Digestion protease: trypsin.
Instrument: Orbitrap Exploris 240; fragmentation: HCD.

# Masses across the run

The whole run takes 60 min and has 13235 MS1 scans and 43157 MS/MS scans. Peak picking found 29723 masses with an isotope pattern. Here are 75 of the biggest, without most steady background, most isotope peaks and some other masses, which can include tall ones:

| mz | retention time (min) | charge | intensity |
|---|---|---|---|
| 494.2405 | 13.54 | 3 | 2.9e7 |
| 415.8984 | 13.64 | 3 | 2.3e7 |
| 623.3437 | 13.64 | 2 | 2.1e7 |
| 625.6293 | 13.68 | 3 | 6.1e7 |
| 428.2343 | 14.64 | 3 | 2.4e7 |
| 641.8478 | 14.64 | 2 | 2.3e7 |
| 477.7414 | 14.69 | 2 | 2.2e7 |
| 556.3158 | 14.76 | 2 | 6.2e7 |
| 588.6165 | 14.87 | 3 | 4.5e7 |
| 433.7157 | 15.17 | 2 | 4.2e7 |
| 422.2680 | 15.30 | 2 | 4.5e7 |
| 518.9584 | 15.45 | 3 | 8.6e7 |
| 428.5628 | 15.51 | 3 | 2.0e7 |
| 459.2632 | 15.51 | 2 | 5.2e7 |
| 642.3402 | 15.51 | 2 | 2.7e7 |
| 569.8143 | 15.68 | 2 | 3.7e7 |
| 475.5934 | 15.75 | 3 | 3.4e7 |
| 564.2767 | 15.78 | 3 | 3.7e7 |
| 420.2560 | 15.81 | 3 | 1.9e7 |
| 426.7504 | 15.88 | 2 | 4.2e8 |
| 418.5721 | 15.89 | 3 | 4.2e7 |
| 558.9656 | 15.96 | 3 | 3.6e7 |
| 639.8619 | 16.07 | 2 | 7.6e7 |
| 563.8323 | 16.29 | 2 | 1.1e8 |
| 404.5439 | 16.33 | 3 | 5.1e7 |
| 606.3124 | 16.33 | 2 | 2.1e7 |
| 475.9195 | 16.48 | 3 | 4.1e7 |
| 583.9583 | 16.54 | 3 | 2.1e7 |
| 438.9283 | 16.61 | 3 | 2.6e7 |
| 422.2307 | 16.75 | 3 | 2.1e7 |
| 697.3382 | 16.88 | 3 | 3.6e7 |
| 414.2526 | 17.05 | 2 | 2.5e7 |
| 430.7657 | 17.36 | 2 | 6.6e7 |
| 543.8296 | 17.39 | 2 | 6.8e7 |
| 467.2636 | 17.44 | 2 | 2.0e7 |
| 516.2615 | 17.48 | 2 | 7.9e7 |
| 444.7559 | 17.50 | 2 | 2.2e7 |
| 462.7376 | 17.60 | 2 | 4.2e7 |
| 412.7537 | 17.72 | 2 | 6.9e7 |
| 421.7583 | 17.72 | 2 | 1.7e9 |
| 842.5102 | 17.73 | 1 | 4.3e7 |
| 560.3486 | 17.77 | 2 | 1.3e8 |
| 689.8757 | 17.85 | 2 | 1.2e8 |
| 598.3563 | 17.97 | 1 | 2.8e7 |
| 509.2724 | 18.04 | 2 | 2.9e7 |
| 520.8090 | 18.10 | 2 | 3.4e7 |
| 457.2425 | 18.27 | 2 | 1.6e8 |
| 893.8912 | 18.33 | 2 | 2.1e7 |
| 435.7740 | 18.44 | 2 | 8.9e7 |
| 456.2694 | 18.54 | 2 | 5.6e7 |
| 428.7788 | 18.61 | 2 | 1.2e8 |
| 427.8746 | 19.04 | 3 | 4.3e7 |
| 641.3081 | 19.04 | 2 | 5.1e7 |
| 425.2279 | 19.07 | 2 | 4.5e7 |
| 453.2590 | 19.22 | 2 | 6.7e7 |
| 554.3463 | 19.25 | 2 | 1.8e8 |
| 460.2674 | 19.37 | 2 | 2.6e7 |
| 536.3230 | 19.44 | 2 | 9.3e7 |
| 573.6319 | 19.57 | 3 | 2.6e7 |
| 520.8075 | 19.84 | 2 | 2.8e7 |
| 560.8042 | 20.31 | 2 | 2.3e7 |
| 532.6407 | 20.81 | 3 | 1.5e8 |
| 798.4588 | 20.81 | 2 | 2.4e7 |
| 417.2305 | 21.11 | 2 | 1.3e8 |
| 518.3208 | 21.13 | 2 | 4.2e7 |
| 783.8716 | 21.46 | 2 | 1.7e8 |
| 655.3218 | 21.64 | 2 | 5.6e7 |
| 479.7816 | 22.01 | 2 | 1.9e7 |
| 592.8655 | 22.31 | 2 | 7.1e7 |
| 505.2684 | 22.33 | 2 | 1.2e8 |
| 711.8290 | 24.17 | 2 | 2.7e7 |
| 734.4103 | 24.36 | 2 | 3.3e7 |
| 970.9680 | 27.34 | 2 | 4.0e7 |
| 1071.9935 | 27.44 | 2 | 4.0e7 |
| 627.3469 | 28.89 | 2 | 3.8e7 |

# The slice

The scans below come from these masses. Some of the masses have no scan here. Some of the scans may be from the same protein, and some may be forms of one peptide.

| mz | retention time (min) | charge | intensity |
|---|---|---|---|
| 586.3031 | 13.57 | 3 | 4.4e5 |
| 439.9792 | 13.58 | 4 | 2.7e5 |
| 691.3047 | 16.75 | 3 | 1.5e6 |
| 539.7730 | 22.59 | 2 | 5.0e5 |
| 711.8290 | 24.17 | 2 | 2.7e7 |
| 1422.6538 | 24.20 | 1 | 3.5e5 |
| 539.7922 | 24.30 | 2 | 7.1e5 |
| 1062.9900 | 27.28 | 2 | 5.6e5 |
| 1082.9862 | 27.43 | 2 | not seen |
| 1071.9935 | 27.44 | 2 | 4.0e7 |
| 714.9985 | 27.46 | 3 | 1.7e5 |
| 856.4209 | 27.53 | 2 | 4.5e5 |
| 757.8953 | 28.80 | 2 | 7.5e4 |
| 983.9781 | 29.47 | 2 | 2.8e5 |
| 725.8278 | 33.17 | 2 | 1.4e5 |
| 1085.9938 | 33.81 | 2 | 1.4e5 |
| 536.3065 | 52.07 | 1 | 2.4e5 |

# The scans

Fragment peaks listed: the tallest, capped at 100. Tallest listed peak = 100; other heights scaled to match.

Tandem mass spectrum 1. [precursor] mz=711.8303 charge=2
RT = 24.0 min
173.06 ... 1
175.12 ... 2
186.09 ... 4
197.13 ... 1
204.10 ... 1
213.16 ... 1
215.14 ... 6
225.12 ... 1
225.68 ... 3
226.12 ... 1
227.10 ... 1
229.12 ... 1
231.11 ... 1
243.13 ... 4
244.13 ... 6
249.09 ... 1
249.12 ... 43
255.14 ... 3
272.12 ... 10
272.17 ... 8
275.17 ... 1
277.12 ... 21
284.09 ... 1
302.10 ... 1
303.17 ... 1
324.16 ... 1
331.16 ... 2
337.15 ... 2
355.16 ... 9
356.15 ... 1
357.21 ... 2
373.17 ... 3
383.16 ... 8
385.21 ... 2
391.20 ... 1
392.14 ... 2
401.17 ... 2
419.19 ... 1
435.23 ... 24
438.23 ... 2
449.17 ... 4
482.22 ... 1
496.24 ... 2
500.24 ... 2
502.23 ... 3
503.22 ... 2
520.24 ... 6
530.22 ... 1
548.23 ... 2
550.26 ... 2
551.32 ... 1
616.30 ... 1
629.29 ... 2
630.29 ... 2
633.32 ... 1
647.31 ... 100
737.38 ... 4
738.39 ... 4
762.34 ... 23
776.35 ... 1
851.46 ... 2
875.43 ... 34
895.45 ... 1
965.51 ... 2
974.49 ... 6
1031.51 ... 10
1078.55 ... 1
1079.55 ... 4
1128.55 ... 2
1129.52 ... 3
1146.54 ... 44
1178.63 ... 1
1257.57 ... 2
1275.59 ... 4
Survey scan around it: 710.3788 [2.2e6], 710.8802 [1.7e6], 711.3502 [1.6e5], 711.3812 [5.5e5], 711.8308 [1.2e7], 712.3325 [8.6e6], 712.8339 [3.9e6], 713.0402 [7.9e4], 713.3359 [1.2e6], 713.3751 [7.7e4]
Assigned peaks:
* 175.12 = y1 +R
* 272.17 = y2 +P
* 435.23 = y3 +Y
* 550.26 = y4 +D
* 647.31 = y5 +P
* 762.34 = y6 +D
* 875.43 = y7 +L
* 974.49 = y8 +V
* 1031.51 = y9 +G
* 1146.54 = y10 +D
* 1275.59 = y11 +E
* 277.12 = b2 +FE
* 392.14 = b3 +D
* 449.17 = b4 +G
* 548.23 = b5 +V
* 776.35 = b7 +LD
* 255.14 = y2-NH3
* 630.29 = y5-NH3
* 1129.52 = y10-NH3
* 1257.57 = y11-H2O
* 629.29 = y11-H2O^2
* 530.22 = b5-H2O
* 249.12 = a2
* 520.24 = a5
* 173.06 = int. DG
* 213.16 = int. VL
* 229.12 = int. LD
* 272.12 = int. DGV
* 284.09 = int. EDG-H2O
* 302.10 = int. EDG
* 385.21 = int. DGVL
* 401.17 = int. EDGV
Ranked matches:
#1 FEDGVLDPDYPR | almost certain, 99%

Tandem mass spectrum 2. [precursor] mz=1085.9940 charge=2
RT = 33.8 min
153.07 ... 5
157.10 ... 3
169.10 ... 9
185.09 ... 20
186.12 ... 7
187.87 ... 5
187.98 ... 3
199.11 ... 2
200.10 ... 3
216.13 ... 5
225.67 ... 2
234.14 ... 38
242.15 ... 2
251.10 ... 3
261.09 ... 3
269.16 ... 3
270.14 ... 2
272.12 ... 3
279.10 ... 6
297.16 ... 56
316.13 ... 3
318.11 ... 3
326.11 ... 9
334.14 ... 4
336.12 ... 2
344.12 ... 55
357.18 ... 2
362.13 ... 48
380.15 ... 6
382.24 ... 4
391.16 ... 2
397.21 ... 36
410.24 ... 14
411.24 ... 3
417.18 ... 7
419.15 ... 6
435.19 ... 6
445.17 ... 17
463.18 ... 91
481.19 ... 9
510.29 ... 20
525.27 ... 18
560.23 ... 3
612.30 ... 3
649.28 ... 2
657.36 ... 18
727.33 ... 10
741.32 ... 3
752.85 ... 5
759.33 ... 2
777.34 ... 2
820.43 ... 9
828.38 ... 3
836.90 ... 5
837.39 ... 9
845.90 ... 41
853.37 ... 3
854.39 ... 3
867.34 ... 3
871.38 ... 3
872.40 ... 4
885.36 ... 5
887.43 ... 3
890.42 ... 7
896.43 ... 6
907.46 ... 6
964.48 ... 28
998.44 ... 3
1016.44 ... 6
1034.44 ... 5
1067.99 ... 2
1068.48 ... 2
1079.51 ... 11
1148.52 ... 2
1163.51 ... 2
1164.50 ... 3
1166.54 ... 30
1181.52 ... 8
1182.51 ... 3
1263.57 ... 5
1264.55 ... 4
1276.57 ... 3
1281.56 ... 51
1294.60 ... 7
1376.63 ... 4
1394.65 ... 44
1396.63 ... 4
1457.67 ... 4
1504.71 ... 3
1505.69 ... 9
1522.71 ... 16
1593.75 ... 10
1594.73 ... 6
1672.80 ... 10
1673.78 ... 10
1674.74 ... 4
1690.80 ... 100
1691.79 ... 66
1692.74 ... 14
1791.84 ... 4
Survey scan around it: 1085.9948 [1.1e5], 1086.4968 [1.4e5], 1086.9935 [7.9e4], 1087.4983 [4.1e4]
Assigned peaks:
* 234.14 = y2 +SK
* 397.21 = y3 +Y
* 510.29 = y4 +L
* 657.36 = y5 +F
* 820.43 = y6 +Y
* 907.46 = y7 +S
* 964.48 = y8 +G
* 1079.51 = y9 +D
* 1166.54 = y10 +S
* 1281.56 = y11 +D
* 1394.65 = y12 +L
* 1522.71 = y13 +Q
* 1593.75 = y14 +A
* 1690.80 = y15 +P
* 845.90 = y15^2
* 1791.84 = y16 +T
* 896.43 = y16^2
* 279.10 = b2 +(+27.99)-YS
* 380.15 = b3 +T
* 481.19 = b4 +T
* 649.28 = b6 +PA
* 777.34 = b7 +Q
* 890.42 = b8 +L
* 216.13 = y2-H2O
* 1148.52 = y10-H2O
* 1376.63 = y12-H2O
* 1504.71 = y13-H2O
* 1505.69 = y13-NH3
* 752.85 = y13-H2O^2
* 1672.80 = y15-H2O
* 1673.78 = y15-NH3
* 836.90 = y15-H2O^2
* 837.39 = y15-NH3^2
* 887.43 = y16-H2O^2
* 261.09 = b2-H2O
* 362.13 = b3-H2O
* 463.18 = b4-H2O
* 560.23 = b5-H2O
* 759.33 = b7-H2O
* 251.10 = a2
* 169.10 = int. PA
* 199.11 = int. TP
* 200.10 = int. AQ
* 242.15 = int. QL
* 270.14 = int. TPA
* 297.16 = int. PAQ
* 357.18 = int. QLD
* 410.24 = int. PAQL
* 525.27 = int. PAQLD
* 612.30 = int. PAQLDS
Ranked matches:
#1 (+27.99)-YSTTPAQLDSDGSYFLYSK | highly likely, 85%
#2 none of these | less likely, 15%

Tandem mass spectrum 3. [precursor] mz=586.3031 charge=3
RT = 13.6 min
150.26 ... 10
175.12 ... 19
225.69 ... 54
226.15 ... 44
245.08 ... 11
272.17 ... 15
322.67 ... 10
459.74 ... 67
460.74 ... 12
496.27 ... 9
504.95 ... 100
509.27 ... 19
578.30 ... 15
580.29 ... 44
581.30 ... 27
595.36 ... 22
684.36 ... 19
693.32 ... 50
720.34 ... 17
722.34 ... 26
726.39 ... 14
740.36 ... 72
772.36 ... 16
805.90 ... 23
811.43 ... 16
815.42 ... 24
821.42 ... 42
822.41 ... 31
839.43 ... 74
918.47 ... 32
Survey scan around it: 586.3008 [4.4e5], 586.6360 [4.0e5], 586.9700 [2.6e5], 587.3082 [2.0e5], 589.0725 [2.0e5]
Assigned peaks:
* 578.30 = y4
* 693.32 = y5 +D
* 821.42 = y6 +K
* 918.47 = y7 +P
* 459.74 = y7^2
* 509.27 = y8^2 +V
* 504.95 = y12^3
* 245.08 = b2 +ED
* 740.36 = b6
* 839.43 = b7 +V
* 805.90 = b13^2
* 722.34 = b6-H2O
* 822.41 = b7-NH3
* 581.30 = b10-H2O^2
* 811.43 = a7
* 580.29 = p-H2O^3
* 226.15 = int. PK
* 772.36 = int. PKDEC(+71.04)K
Ranked matches:
#1 EDIRPEVPKDEC(+71.04)KK | almost certain, 99%

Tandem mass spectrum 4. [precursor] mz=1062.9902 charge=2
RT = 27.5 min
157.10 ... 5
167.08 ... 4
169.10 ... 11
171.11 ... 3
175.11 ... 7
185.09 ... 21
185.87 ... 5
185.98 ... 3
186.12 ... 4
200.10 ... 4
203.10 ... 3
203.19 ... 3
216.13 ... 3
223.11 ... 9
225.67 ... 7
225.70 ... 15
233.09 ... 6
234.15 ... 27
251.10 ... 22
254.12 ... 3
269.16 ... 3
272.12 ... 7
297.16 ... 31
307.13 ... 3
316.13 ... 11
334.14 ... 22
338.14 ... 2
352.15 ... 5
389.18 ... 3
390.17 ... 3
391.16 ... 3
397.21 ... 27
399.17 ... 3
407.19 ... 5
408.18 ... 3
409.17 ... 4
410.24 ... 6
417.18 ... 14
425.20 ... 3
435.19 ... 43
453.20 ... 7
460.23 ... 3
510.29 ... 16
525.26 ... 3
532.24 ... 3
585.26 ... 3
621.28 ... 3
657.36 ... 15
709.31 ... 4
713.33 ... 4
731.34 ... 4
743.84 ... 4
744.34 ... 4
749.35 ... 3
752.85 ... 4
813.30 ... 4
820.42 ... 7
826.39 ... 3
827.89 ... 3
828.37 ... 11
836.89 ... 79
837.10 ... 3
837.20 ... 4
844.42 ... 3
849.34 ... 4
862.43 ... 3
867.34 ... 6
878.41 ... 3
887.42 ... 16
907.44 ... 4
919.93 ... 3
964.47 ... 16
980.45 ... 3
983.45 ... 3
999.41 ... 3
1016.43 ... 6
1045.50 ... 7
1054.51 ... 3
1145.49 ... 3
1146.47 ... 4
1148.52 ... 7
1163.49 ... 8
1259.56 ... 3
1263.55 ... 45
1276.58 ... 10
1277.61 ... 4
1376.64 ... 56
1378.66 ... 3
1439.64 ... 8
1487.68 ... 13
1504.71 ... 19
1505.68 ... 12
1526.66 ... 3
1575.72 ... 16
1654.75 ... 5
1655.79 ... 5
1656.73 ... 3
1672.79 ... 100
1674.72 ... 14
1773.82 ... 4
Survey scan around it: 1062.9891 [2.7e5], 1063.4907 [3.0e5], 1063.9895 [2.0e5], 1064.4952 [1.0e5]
Compared with scan 2, the neutral mass is about 46.01 Da lighter. Shared peaks include scan 2's y2, y3, y4, y5, y6, y7 and y8.
Assigned peaks:
* 234.15 = y2 +SK
* 397.21 = y3 +Y
* 510.29 = y4 +L
* 657.36 = y5 +F
* 820.42 = y6 +Y
* 907.44 = y7 +S
* 964.47 = y8 +G
* 1148.52 = y10 +SD(-18.01)
* 1263.55 = y11 +D
* 1376.64 = y12 +L
* 1504.71 = y13 +Q
* 752.85 = y13^2
* 1575.72 = y14 +A
* 1672.79 = y15 +P
* 836.89 = y15^2
* 1773.82 = y16 +T
* 887.42 = y16^2
* 251.10 = b2 +YS
* 352.15 = b3 +T
* 453.20 = b4 +T
* 621.28 = b6 +PA
* 749.35 = b7 +Q
* 862.43 = b8 +L
* 216.13 = y2-H2O
* 1487.68 = y13-NH3
* 743.84 = y13-H2O^2
* 744.34 = y13-NH3^2
* 1654.75 = y15-H2O
* 1655.79 = y15-NH3
* 827.89 = y15-H2O^2
* 828.37 = y15-NH3^2
* 878.41 = y16-H2O^2
* 233.09 = b2-H2O
* 334.14 = b3-H2O
* 435.19 = b4-H2O
* 532.24 = b5-H2O
* 731.34 = b7-H2O
* 844.42 = b8-H2O
* 223.11 = a2
* 425.20 = a4
* 169.10 = int. PA
* 175.11 = int. TT-CO
* 185.09 = int. TT-H2O
* 200.10 = int. AQ
* 203.10 = int. TT
* 297.16 = int. PAQ
* 410.24 = int. PAQL
* 525.26 = int. PAQLD
Ranked matches:
#1 YSTTPAQLDSD(-18.01)GSYFLYSK | about even, 60%
#2 YSTTPAQLDS(-18.01)DGSYFLYSK | less likely, 20%
#3 YSTTPAQLD(-18.01)SDGSYFLYSK | less likely, 10%
Same sequence; the site is what is uncertain.

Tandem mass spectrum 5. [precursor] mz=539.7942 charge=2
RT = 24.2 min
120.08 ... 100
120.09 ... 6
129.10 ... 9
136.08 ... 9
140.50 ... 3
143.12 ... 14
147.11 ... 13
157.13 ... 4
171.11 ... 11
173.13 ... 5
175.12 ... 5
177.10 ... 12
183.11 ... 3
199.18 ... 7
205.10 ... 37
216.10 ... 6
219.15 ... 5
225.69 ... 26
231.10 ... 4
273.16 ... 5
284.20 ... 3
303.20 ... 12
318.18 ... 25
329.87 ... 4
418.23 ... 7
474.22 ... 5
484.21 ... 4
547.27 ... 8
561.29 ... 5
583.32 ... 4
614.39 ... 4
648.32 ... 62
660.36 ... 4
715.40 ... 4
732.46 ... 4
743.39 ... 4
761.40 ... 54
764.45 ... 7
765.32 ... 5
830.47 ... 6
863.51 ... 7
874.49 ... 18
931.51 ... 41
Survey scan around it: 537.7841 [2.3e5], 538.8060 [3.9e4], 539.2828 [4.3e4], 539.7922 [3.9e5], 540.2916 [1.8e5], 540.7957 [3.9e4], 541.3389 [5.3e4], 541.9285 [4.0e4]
Assigned peaks:
* 147.11 = y1 +K
* 303.20 = y3 +GV
* 418.23 = y4 +D
* 547.27 = y5 +E
* 648.32 = y6 +T
* 761.40 = y7 +L
* 874.49 = y8 +L
* 931.51 = y9 +G
* 205.10 = b2 +FG
* 318.18 = b3 +L
* 129.10 = y1-H2O
* 743.39 = y7-H2O
* 177.10 = a2
* 143.12 = int. GL-CO
* 171.11 = int. GL
* 231.10 = int. TE
* 120.08 = F immonium
Ranked matches:
#1 FGLLTEDGVK | almost certain, 99%

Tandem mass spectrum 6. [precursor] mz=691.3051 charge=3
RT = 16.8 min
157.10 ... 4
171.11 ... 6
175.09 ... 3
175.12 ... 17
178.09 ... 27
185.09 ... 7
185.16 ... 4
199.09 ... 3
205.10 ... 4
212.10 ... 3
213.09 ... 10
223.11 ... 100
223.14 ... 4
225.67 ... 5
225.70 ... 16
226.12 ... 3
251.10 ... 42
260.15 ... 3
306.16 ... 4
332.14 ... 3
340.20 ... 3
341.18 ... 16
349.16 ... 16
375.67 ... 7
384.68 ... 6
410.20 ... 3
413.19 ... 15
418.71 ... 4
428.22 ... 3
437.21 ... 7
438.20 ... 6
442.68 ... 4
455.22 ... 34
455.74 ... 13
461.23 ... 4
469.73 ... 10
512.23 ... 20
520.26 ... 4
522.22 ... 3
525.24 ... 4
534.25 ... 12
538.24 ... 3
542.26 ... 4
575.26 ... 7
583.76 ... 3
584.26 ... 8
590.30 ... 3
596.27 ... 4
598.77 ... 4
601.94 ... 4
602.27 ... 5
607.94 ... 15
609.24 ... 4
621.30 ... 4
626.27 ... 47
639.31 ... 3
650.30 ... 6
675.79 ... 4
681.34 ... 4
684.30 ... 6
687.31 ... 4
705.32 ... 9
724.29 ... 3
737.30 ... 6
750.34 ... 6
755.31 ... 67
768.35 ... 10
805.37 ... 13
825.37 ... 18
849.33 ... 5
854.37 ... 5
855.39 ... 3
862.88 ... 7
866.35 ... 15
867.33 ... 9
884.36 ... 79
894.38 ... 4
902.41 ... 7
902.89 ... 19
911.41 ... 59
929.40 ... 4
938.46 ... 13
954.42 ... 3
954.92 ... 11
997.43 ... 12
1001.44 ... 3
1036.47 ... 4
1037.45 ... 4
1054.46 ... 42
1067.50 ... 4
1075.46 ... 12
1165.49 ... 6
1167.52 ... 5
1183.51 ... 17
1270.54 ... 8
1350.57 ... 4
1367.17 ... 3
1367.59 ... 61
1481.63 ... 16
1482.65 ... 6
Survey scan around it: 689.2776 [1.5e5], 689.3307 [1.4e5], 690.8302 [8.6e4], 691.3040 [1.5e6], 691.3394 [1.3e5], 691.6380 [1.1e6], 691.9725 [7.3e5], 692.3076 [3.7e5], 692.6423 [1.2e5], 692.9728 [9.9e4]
Assigned peaks:
* 175.12 = y1 +R
* 349.16 = y2 +C(+71.04)
* 175.09 = y2^2
* 512.23 = y3 +Y
* 626.27 = y4 +N
* 755.31 = y5 +E
* 884.36 = y6 +E
* 442.68 = y6^2
* 997.43 = y7 +L
* 1054.46 = y8 +G
* 1183.51 = y9 +E
* 1270.54 = y10 +S
* 1367.59 = y11 +P
* 684.30 = y11^2
* 1481.63 = y12 +N
* 805.37 = y13^2 +K
* 862.88 = y14^2 +D
* 911.41 = y15^2 +P
* 607.94 = y15^3
* 954.92 = y16^2 +S
* 251.10 = b2 +YS
* 705.32 = b6
* 1075.46 = b10
* 538.24 = b10^2
* 332.14 = y2-NH3
* 609.24 = y4-NH3
* 737.30 = y5-H2O
* 866.35 = y6-H2O
* 867.33 = y6-NH3
* 1165.49 = y9-H2O
* 1350.57 = y11-NH3
* 675.79 = y11-NH3^2
* 854.37 = y14-NH3^2
* 902.41 = y15-H2O^2
* 902.89 = y15-NH3^2
* 687.31 = b6-H2O
* 650.30 = b12-H2O^2
* 223.11 = a2
* 157.10 = int. SP-CO
* 171.11 = int. GL
* 185.09 = int. SP
* 212.10 = int. NP
* 213.09 = int. PD
* 340.20 = int. KNP
* 341.18 = int. PDK
* 455.22 = int. PDKN
Ranked matches:
#1 YSPDKNPSEGLEENYC(+71.04)R | almost certain, 99%

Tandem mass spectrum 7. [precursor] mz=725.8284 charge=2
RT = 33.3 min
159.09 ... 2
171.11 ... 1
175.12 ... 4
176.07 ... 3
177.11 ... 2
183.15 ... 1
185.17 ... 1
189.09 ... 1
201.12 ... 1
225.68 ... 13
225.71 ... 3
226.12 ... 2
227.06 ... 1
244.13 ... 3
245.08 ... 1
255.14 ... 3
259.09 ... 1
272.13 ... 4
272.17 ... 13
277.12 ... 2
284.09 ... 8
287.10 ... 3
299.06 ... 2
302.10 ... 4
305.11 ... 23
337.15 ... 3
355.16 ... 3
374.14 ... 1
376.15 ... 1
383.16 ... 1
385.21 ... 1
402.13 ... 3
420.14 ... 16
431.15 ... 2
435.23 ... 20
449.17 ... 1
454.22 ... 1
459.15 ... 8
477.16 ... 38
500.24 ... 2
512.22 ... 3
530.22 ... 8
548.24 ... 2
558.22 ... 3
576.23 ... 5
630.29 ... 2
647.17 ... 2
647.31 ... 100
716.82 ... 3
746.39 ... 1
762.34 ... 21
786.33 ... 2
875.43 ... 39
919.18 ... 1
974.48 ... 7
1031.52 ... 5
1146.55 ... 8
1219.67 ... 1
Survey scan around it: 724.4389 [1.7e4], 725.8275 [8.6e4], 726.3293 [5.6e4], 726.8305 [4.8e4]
Against scan 1, the neutral mass is about 28.00 Da heavier. The peaks in common include scan 1's y1, y2, y3, y5, y6, y7, y9 and y10. Shifted by that mass: that scan's b2 to 305.11, b3 to 420.14, b4 to 477.16, b5 to 576.23.
Assigned peaks:
* 175.12 = y1 +R
* 272.17 = y2 +P
* 435.23 = y3 +Y
* 647.31 = y5 +PD
* 762.34 = y6 +D
* 875.43 = y7 +L
* 1031.52 = y9 +GV
* 1146.55 = y10 +D
* 176.07 = b1 +(+27.99)-F
* 305.11 = b2 +E
* 420.14 = b3 +D
* 477.16 = b4 +G
* 576.23 = b5 +V
* 255.14 = y2-NH3
* 630.29 = y5-NH3
* 287.10 = b2-H2O
* 402.13 = b3-H2O
* 459.15 = b4-H2O
* 558.22 = b5-H2O
* 786.33 = b7-H2O
* 277.12 = a2
* 449.17 = a4
* 548.24 = a5
* 716.82 = p-H2O^2
* 227.06 = int. ED-H2O
* 245.08 = int. ED
* 272.13 = int. DGV
* 284.09 = int. EDG-H2O
* 302.10 = int. EDG
* 376.15 = int. PDY
* 385.21 = int. DGVL
Ranked matches:
#1 (+27.99)-FEDGVLDPDYPR | highly likely, 90%

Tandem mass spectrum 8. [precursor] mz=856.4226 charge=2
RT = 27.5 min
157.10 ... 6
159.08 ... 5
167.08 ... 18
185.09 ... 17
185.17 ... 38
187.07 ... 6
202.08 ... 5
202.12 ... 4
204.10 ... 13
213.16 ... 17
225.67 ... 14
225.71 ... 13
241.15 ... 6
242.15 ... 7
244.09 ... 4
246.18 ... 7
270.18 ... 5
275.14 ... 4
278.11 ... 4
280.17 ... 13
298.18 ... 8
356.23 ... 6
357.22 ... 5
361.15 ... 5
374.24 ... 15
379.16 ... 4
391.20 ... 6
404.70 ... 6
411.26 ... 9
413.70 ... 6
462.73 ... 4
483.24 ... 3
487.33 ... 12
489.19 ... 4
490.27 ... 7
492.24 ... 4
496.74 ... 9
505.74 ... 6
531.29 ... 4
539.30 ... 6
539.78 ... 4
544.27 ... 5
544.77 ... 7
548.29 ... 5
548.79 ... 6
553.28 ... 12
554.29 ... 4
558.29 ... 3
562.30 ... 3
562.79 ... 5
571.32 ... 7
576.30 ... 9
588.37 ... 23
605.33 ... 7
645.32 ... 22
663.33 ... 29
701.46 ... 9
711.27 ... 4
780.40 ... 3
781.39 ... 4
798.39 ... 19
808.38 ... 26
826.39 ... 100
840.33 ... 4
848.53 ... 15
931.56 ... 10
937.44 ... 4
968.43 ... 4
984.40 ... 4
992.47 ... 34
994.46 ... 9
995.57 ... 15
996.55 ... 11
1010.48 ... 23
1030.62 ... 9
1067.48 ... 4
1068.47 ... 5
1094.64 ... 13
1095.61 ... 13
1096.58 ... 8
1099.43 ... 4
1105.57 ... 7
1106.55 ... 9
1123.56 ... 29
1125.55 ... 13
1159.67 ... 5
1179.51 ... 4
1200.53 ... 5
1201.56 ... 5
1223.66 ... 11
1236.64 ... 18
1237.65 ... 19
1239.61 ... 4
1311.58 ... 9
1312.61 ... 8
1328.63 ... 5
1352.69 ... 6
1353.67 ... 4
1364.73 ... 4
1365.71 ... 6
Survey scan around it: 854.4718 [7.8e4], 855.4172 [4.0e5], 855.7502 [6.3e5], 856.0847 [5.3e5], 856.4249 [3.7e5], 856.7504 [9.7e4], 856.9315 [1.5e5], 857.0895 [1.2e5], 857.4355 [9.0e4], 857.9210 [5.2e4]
Assigned peaks:
* 246.18 = y2 +VK
* 374.24 = y3 +Q
* 487.33 = y4 +I
* 588.37 = y5 +T
* 701.46 = y6 +L
* 848.53 = y7 +F
* 995.57 = y8 +M(+15.99)
* 1094.64 = y9 +V
* 1223.66 = y10 +E
* 1352.69 = y11 +E
* 159.08 = b2 +AS
* 489.19 = b5 +SNE
* 356.23 = y3-H2O
* 357.22 = y3-NH3
* 931.56 = y8-CH4SO
* 539.30 = y9-NH3^2
* 1159.67 = y10-CH4SO
Ranked matches:
#1 ASSNEEVM(+15.99)FLTIQVK | highly likely, 90%

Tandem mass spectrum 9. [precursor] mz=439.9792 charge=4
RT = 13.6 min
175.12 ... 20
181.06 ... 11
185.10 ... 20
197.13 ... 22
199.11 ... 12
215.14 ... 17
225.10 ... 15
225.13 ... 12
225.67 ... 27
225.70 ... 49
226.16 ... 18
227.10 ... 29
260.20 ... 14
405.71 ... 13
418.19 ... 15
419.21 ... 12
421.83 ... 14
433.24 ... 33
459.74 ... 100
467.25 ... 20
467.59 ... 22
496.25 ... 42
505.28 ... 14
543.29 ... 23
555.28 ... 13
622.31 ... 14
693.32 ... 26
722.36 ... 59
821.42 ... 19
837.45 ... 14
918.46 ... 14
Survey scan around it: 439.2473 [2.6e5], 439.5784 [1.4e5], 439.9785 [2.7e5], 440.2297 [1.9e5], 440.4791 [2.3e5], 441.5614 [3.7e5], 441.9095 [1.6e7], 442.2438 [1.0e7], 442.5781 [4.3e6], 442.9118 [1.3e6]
The same neutral mass as scan 3, in a different charge state and at about the same time. The peaks in common include that scan's y5, y6, y7 and y7^2.
Assigned peaks:
* 225.13 = y3^2 +C(+71.04)KK
* 693.32 = y5 +DE
* 821.42 = y6 +K
* 918.46 = y7 +P
* 459.74 = y7^2
* 622.31 = y10^2 +PEV
* 467.25 = y11^3 +R
* 543.29 = y13^3 +DI
* 496.25 = b4-H2O
* 722.36 = b6-H2O
* 197.13 = int. VP
* 199.11 = int. PE-CO
* 226.16 = int. PK
* 227.10 = int. PE
* 467.59 = y11^3 M+1
Ranked matches:
#1 EDIRPEVPKDEC(+71.04)KK | almost certain, 99%

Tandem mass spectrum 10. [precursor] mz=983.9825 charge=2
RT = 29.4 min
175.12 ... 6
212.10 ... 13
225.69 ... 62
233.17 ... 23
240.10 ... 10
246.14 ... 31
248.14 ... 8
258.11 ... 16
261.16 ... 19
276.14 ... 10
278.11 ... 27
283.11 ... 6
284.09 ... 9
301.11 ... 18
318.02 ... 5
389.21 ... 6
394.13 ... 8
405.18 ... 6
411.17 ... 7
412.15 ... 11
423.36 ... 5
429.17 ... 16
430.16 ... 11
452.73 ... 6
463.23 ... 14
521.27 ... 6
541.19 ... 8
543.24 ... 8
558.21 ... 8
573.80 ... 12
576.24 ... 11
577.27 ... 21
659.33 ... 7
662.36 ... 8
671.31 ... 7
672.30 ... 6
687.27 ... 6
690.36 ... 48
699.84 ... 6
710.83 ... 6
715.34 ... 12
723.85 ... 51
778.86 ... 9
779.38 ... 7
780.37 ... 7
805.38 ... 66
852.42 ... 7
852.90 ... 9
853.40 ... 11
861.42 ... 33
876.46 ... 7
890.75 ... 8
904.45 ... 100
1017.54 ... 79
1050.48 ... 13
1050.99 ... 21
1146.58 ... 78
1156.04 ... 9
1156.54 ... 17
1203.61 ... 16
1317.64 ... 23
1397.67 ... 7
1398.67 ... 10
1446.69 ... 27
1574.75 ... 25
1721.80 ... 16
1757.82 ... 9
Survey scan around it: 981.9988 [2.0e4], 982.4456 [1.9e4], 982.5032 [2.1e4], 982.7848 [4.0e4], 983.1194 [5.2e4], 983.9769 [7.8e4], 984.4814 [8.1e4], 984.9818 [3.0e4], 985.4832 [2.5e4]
Assigned peaks:
* 246.14 = y2 +IN
* 521.27 = y4 +QF
* 463.23 = b4
* 577.27 = b5 +N
* 690.36 = b6 +I
* 1017.54 = b9 +EVV
* 1146.58 = b10 +E
* 1203.61 = b11 +G
* 1317.64 = b12 +N
* 1446.69 = b13 +E
* 1574.75 = b14 +Q
* 1721.80 = b15 +F
* 662.36 = a6
* 283.11 = int. EGN-H2O
* 301.11 = int. EGN
* 405.18 = int. EQF
* 429.17 = int. GNEQ
* 430.16 = int. EGNE
Ranked matches:
#1 LGEYNIEVVEGNEQFIN | highly likely, 90%

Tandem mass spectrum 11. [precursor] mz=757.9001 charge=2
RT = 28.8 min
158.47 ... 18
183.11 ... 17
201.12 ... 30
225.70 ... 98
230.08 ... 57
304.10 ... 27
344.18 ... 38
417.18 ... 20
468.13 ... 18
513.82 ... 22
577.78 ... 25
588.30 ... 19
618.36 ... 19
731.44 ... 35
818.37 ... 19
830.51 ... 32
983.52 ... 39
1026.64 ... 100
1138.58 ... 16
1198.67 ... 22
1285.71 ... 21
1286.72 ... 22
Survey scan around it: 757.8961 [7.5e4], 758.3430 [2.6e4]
Assigned peaks:
* 618.36 = y5
* 731.44 = y6 +I
* 830.51 = y7 +V
* 1026.64 = y9 +PV
* 513.82 = y9^2
* 1198.67 = y11 +GD
* 1285.71 = y12 +S
* 230.08 = b2 +ND
* 1286.72 = y12 M+1
Ranked matches:
#1 NDSGDPVVIAC(+71.04)LIK | highly likely, 90%

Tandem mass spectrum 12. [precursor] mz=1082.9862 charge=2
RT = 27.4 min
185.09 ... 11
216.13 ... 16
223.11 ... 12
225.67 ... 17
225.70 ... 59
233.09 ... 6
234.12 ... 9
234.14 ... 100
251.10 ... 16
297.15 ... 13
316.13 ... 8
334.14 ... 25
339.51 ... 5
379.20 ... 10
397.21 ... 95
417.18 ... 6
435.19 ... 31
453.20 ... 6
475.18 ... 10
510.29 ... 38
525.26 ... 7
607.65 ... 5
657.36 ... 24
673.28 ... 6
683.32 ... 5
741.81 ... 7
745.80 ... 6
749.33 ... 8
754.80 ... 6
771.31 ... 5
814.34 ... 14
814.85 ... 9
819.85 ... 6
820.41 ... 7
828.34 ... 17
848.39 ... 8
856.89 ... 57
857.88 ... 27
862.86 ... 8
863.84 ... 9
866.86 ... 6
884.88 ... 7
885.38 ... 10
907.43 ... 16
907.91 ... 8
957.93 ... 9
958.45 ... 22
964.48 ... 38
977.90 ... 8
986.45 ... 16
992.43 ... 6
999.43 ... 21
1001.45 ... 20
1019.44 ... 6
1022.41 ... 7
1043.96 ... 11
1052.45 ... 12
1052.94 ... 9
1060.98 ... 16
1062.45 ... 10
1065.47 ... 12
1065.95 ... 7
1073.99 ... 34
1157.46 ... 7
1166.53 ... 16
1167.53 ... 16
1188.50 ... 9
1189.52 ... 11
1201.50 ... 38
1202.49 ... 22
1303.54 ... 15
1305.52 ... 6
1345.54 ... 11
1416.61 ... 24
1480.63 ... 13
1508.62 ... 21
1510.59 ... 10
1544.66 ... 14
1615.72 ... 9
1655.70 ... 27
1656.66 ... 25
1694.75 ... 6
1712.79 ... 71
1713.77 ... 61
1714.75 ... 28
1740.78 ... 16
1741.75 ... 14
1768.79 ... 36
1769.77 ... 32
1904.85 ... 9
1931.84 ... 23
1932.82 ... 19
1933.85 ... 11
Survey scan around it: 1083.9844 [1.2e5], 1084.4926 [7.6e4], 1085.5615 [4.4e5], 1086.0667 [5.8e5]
Against scan 2, the neutral mass is about 6.02 Da lighter. The peaks in common include scan 2's y2, y3, y4, y5, y6, y8 and y10.
Assigned peaks:
* 234.14 = y2 +SK
* 397.21 = y3 +Y
* 510.29 = y4 +L
* 657.36 = y5 +F
* 820.41 = y6 +Y
* 964.48 = y8 +GS
* 1166.53 = y10 +SD
* 1303.54 = y11 +D(+21.98)
* 1416.61 = y12 +L
* 1544.66 = y13 +Q
* 1615.72 = y14 +A
* 1712.79 = y15 +P
* 856.89 = y15^2
* 907.43 = y16^2 +T
* 957.93 = y17^2 +T
* 1001.45 = y18^2 +S
* 251.10 = b2 +YS
* 453.20 = b4 +TT
* 749.33 = b7 +PAQ
* 999.43 = b9 +LD(+21.98)
* 1201.50 = b11 +SD
* 1345.54 = b13 +GS
* 1508.62 = b14 +Y
* 1655.70 = b15 +F
* 1768.79 = b16 +L
* 1931.84 = b17 +Y
* 216.13 = y2-H2O
* 379.20 = y3-H2O
* 1694.75 = y15-H2O
* 848.39 = y15-NH3^2
* 233.09 = b2-H2O
* 334.14 = b3-H2O
* 435.19 = b4-H2O
* 223.11 = a2
* 1740.78 = a16
* 1073.99 = p-H2O^2
* 297.15 = int. PAQ
Ranked matches:
#1 YSTTPAQLDSDGSYFLYSK and a sodium ion in place of a proton (+21.982 Da), position not fixed by the fragments | highly likely, 90%

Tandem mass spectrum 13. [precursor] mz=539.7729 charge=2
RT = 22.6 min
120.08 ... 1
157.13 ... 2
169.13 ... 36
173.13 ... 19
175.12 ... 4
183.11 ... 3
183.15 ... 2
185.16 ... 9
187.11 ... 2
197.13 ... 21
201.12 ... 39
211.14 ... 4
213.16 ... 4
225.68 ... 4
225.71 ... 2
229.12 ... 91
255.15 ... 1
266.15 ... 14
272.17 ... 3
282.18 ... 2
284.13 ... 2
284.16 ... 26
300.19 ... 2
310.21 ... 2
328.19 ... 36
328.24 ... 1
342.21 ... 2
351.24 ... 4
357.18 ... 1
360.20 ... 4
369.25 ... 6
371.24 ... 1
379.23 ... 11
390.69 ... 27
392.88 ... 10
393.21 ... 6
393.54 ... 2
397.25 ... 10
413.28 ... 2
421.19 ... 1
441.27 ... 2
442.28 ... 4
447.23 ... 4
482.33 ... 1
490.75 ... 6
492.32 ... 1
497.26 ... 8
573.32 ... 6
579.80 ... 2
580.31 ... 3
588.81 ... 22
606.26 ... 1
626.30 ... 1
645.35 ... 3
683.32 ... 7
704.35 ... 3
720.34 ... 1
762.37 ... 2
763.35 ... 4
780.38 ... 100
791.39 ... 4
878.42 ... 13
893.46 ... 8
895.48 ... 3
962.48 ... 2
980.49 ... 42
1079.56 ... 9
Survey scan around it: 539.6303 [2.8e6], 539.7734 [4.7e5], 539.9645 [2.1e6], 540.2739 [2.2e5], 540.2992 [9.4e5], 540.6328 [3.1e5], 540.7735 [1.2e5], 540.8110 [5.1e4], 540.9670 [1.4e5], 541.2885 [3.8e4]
Assigned peaks:
* 175.12 = y1 +R
* 272.17 = y2 +P
* 371.24 = y3 +V
* 442.28 = y4 +A
* 573.32 = y5 +M
* 791.39 = y7 +SM
* 878.42 = y8 +S
* 201.12 = b2 +SL
* 255.15 = y2-NH3
* 183.11 = b2-H2O
* 357.18 = b4-H2O
* 173.13 = a2
Ranked matches:
#1 SLSSMMAVPR | highly likely, 90%

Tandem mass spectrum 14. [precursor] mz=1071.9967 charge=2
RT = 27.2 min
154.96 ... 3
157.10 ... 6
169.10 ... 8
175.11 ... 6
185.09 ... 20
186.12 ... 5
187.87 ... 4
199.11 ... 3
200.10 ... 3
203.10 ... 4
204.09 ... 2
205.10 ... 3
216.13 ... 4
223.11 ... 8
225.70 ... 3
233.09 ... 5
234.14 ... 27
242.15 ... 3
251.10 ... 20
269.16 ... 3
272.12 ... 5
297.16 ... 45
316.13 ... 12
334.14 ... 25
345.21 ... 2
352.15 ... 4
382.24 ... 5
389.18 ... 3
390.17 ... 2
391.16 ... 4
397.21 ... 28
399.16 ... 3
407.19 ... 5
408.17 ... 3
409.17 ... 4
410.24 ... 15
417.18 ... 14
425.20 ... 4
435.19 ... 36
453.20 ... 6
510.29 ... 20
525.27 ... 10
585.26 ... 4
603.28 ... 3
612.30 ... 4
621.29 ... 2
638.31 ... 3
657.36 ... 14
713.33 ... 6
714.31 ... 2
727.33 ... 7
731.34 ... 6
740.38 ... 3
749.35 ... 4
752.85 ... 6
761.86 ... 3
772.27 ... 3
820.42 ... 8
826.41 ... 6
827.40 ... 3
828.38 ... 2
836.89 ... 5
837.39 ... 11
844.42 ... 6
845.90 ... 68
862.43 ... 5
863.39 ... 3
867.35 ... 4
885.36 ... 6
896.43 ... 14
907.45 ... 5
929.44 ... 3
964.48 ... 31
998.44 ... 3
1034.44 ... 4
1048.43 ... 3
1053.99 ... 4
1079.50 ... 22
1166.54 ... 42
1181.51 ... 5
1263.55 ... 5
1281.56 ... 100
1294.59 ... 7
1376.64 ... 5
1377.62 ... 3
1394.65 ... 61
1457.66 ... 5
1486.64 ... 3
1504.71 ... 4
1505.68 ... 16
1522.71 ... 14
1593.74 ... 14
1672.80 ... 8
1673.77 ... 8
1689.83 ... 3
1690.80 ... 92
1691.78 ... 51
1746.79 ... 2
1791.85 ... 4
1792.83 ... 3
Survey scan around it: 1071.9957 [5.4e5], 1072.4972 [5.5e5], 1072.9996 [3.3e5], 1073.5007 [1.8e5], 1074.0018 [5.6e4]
Compared with scan 12, the neutral mass is about 21.98 Da lighter. Shared peaks include scan 12's b7, y2, y3, y4, y5, y6, y8 and y10. Shifted by that mass: scan 12's b14 to 1486.64, b16 to 1746.79, y11 to 1281.56, y12 to 1394.65, y13 to 1522.71.
Assigned peaks:
* 234.14 = y2 +SK
* 397.21 = y3 +Y
* 510.29 = y4 +L
* 657.36 = y5 +F
* 820.42 = y6 +Y
* 907.45 = y7 +S
* 964.48 = y8 +G
* 1079.50 = y9 +D
* 1166.54 = y10 +S
* 1281.56 = y11 +D
* 1394.65 = y12 +L
* 1522.71 = y13 +Q
* 761.86 = y13^2
* 1593.74 = y14 +A
* 1690.80 = y15 +P
* 845.90 = y15^2
* 1791.85 = y16 +T
* 896.43 = y16^2
* 251.10 = b2 +YS
* 352.15 = b3 +T
* 453.20 = b4 +T
* 621.29 = b6 +PA
* 749.35 = b7 +Q
* 862.43 = b8 +L
* 1486.64 = b14
* 1746.79 = b16 +FL
* 216.13 = y2-H2O
* 1263.55 = y11-H2O
* 1376.64 = y12-H2O
* 1377.62 = y12-NH3
* 1505.68 = y13-NH3
* 752.85 = y13-H2O^2
* 1672.80 = y15-H2O
* 1673.77 = y15-NH3
* 836.89 = y15-H2O^2
* 837.39 = y15-NH3^2
* 233.09 = b2-H2O
* 334.14 = b3-H2O
* 435.19 = b4-H2O
* 603.28 = b6-H2O
* 731.34 = b7-H2O
* 844.42 = b8-H2O
* 223.11 = a2
* 425.20 = a4
* 169.10 = int. PA
* 175.11 = int. TT-CO
* 185.09 = int. TT-H2O
* 199.11 = int. TP
* 200.10 = int. AQ
* 203.10 = int. TT
* 297.16 = int. PAQ
* 410.24 = int. PAQL
* 525.27 = int. PAQLD
* 612.30 = int. PAQLDS
Ranked matches:
#1 YSTTPAQLDSDGSYFLYSK | almost certain, 99%

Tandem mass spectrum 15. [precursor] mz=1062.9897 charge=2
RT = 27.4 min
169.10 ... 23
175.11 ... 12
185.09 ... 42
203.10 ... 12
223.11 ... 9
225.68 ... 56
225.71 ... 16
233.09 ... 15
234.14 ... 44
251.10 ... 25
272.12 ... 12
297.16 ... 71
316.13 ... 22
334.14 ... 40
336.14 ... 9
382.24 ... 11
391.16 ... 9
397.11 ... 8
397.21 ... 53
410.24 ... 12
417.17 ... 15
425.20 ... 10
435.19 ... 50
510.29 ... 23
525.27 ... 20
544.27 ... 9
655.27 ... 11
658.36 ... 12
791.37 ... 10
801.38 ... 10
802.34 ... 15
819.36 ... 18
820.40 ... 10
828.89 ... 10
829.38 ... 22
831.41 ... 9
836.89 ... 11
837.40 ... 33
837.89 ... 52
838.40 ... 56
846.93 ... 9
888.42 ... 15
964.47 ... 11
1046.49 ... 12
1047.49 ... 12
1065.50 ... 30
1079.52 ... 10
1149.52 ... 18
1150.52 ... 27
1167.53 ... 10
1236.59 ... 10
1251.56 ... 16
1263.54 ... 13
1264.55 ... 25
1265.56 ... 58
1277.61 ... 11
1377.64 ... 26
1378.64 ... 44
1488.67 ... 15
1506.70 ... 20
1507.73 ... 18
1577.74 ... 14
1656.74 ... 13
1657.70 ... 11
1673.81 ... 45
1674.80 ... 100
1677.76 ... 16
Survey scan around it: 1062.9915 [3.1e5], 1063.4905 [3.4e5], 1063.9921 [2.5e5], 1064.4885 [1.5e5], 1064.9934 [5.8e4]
Assigned peaks:
* 234.14 = y2 +SK
* 397.21 = y3 +Y
* 510.29 = y4 +L
* 964.47 = y8
* 251.10 = b2 +YS
* 334.14 = b3 +T(-18.01)
* 435.19 = b4 +T
* 1046.49 = b10
* 1263.54 = y11-H2O
* 836.89 = y15-H2O^2
* 233.09 = b2-H2O
* 316.13 = b3-H2O
* 417.17 = b4-H2O
* 223.11 = a2
* 272.12 = int. ST(-18.01)T
* 297.16 = int. PAQ
* 410.24 = int. PAQL
* 525.27 = int. PAQLD
* 1047.49 = b10 M+1
Ranked matches:
#1 YST(-18.01)TPAQLDSDGSYFLYSK | less likely, 25%
#2 YSTTPAQLD(-18.01)SDGSYFLYSK | less likely, 10%
#3 none of these | more likely than not, 65%
Same sequence; the site is what is uncertain.

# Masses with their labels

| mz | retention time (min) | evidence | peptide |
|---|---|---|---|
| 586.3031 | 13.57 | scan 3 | EDIRPEVPKDEC(+71.04)KK |
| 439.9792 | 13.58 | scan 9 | EDIRPEVPKDEC(+71.04)KK |
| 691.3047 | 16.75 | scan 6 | YSPDKNPSEGLEENYC(+71.04)R |
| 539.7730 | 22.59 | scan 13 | SLSSMMAVPR |
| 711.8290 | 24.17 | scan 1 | FEDGVLDPDYPR |
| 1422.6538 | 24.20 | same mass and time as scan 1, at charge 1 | FEDGVLDPDYPR |
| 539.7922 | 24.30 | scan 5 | FGLLTEDGVK |
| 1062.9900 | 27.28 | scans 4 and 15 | YSTTPAQLDSD(-18.01)GSYFLYSK (site uncertain) |
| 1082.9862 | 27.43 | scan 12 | YSTTPAQLDSDGSYFLYSK and a sodium ion in place of a proton (+21.982 Da), position not fixed by the fragments |
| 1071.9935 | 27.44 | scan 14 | YSTTPAQLDSDGSYFLYSK |
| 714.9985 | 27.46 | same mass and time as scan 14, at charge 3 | YSTTPAQLDSDGSYFLYSK |
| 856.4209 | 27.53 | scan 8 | ASSNEEVM(+15.99)FLTIQVK |
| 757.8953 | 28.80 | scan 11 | NDSGDPVVIAC(+71.04)LIK |
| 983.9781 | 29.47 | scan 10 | LGEYNIEVVEGNEQFIN |
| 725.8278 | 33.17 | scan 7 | (+27.99)-FEDGVLDPDYPR |
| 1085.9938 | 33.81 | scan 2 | (+27.99)-YSTTPAQLDSDGSYFLYSK |
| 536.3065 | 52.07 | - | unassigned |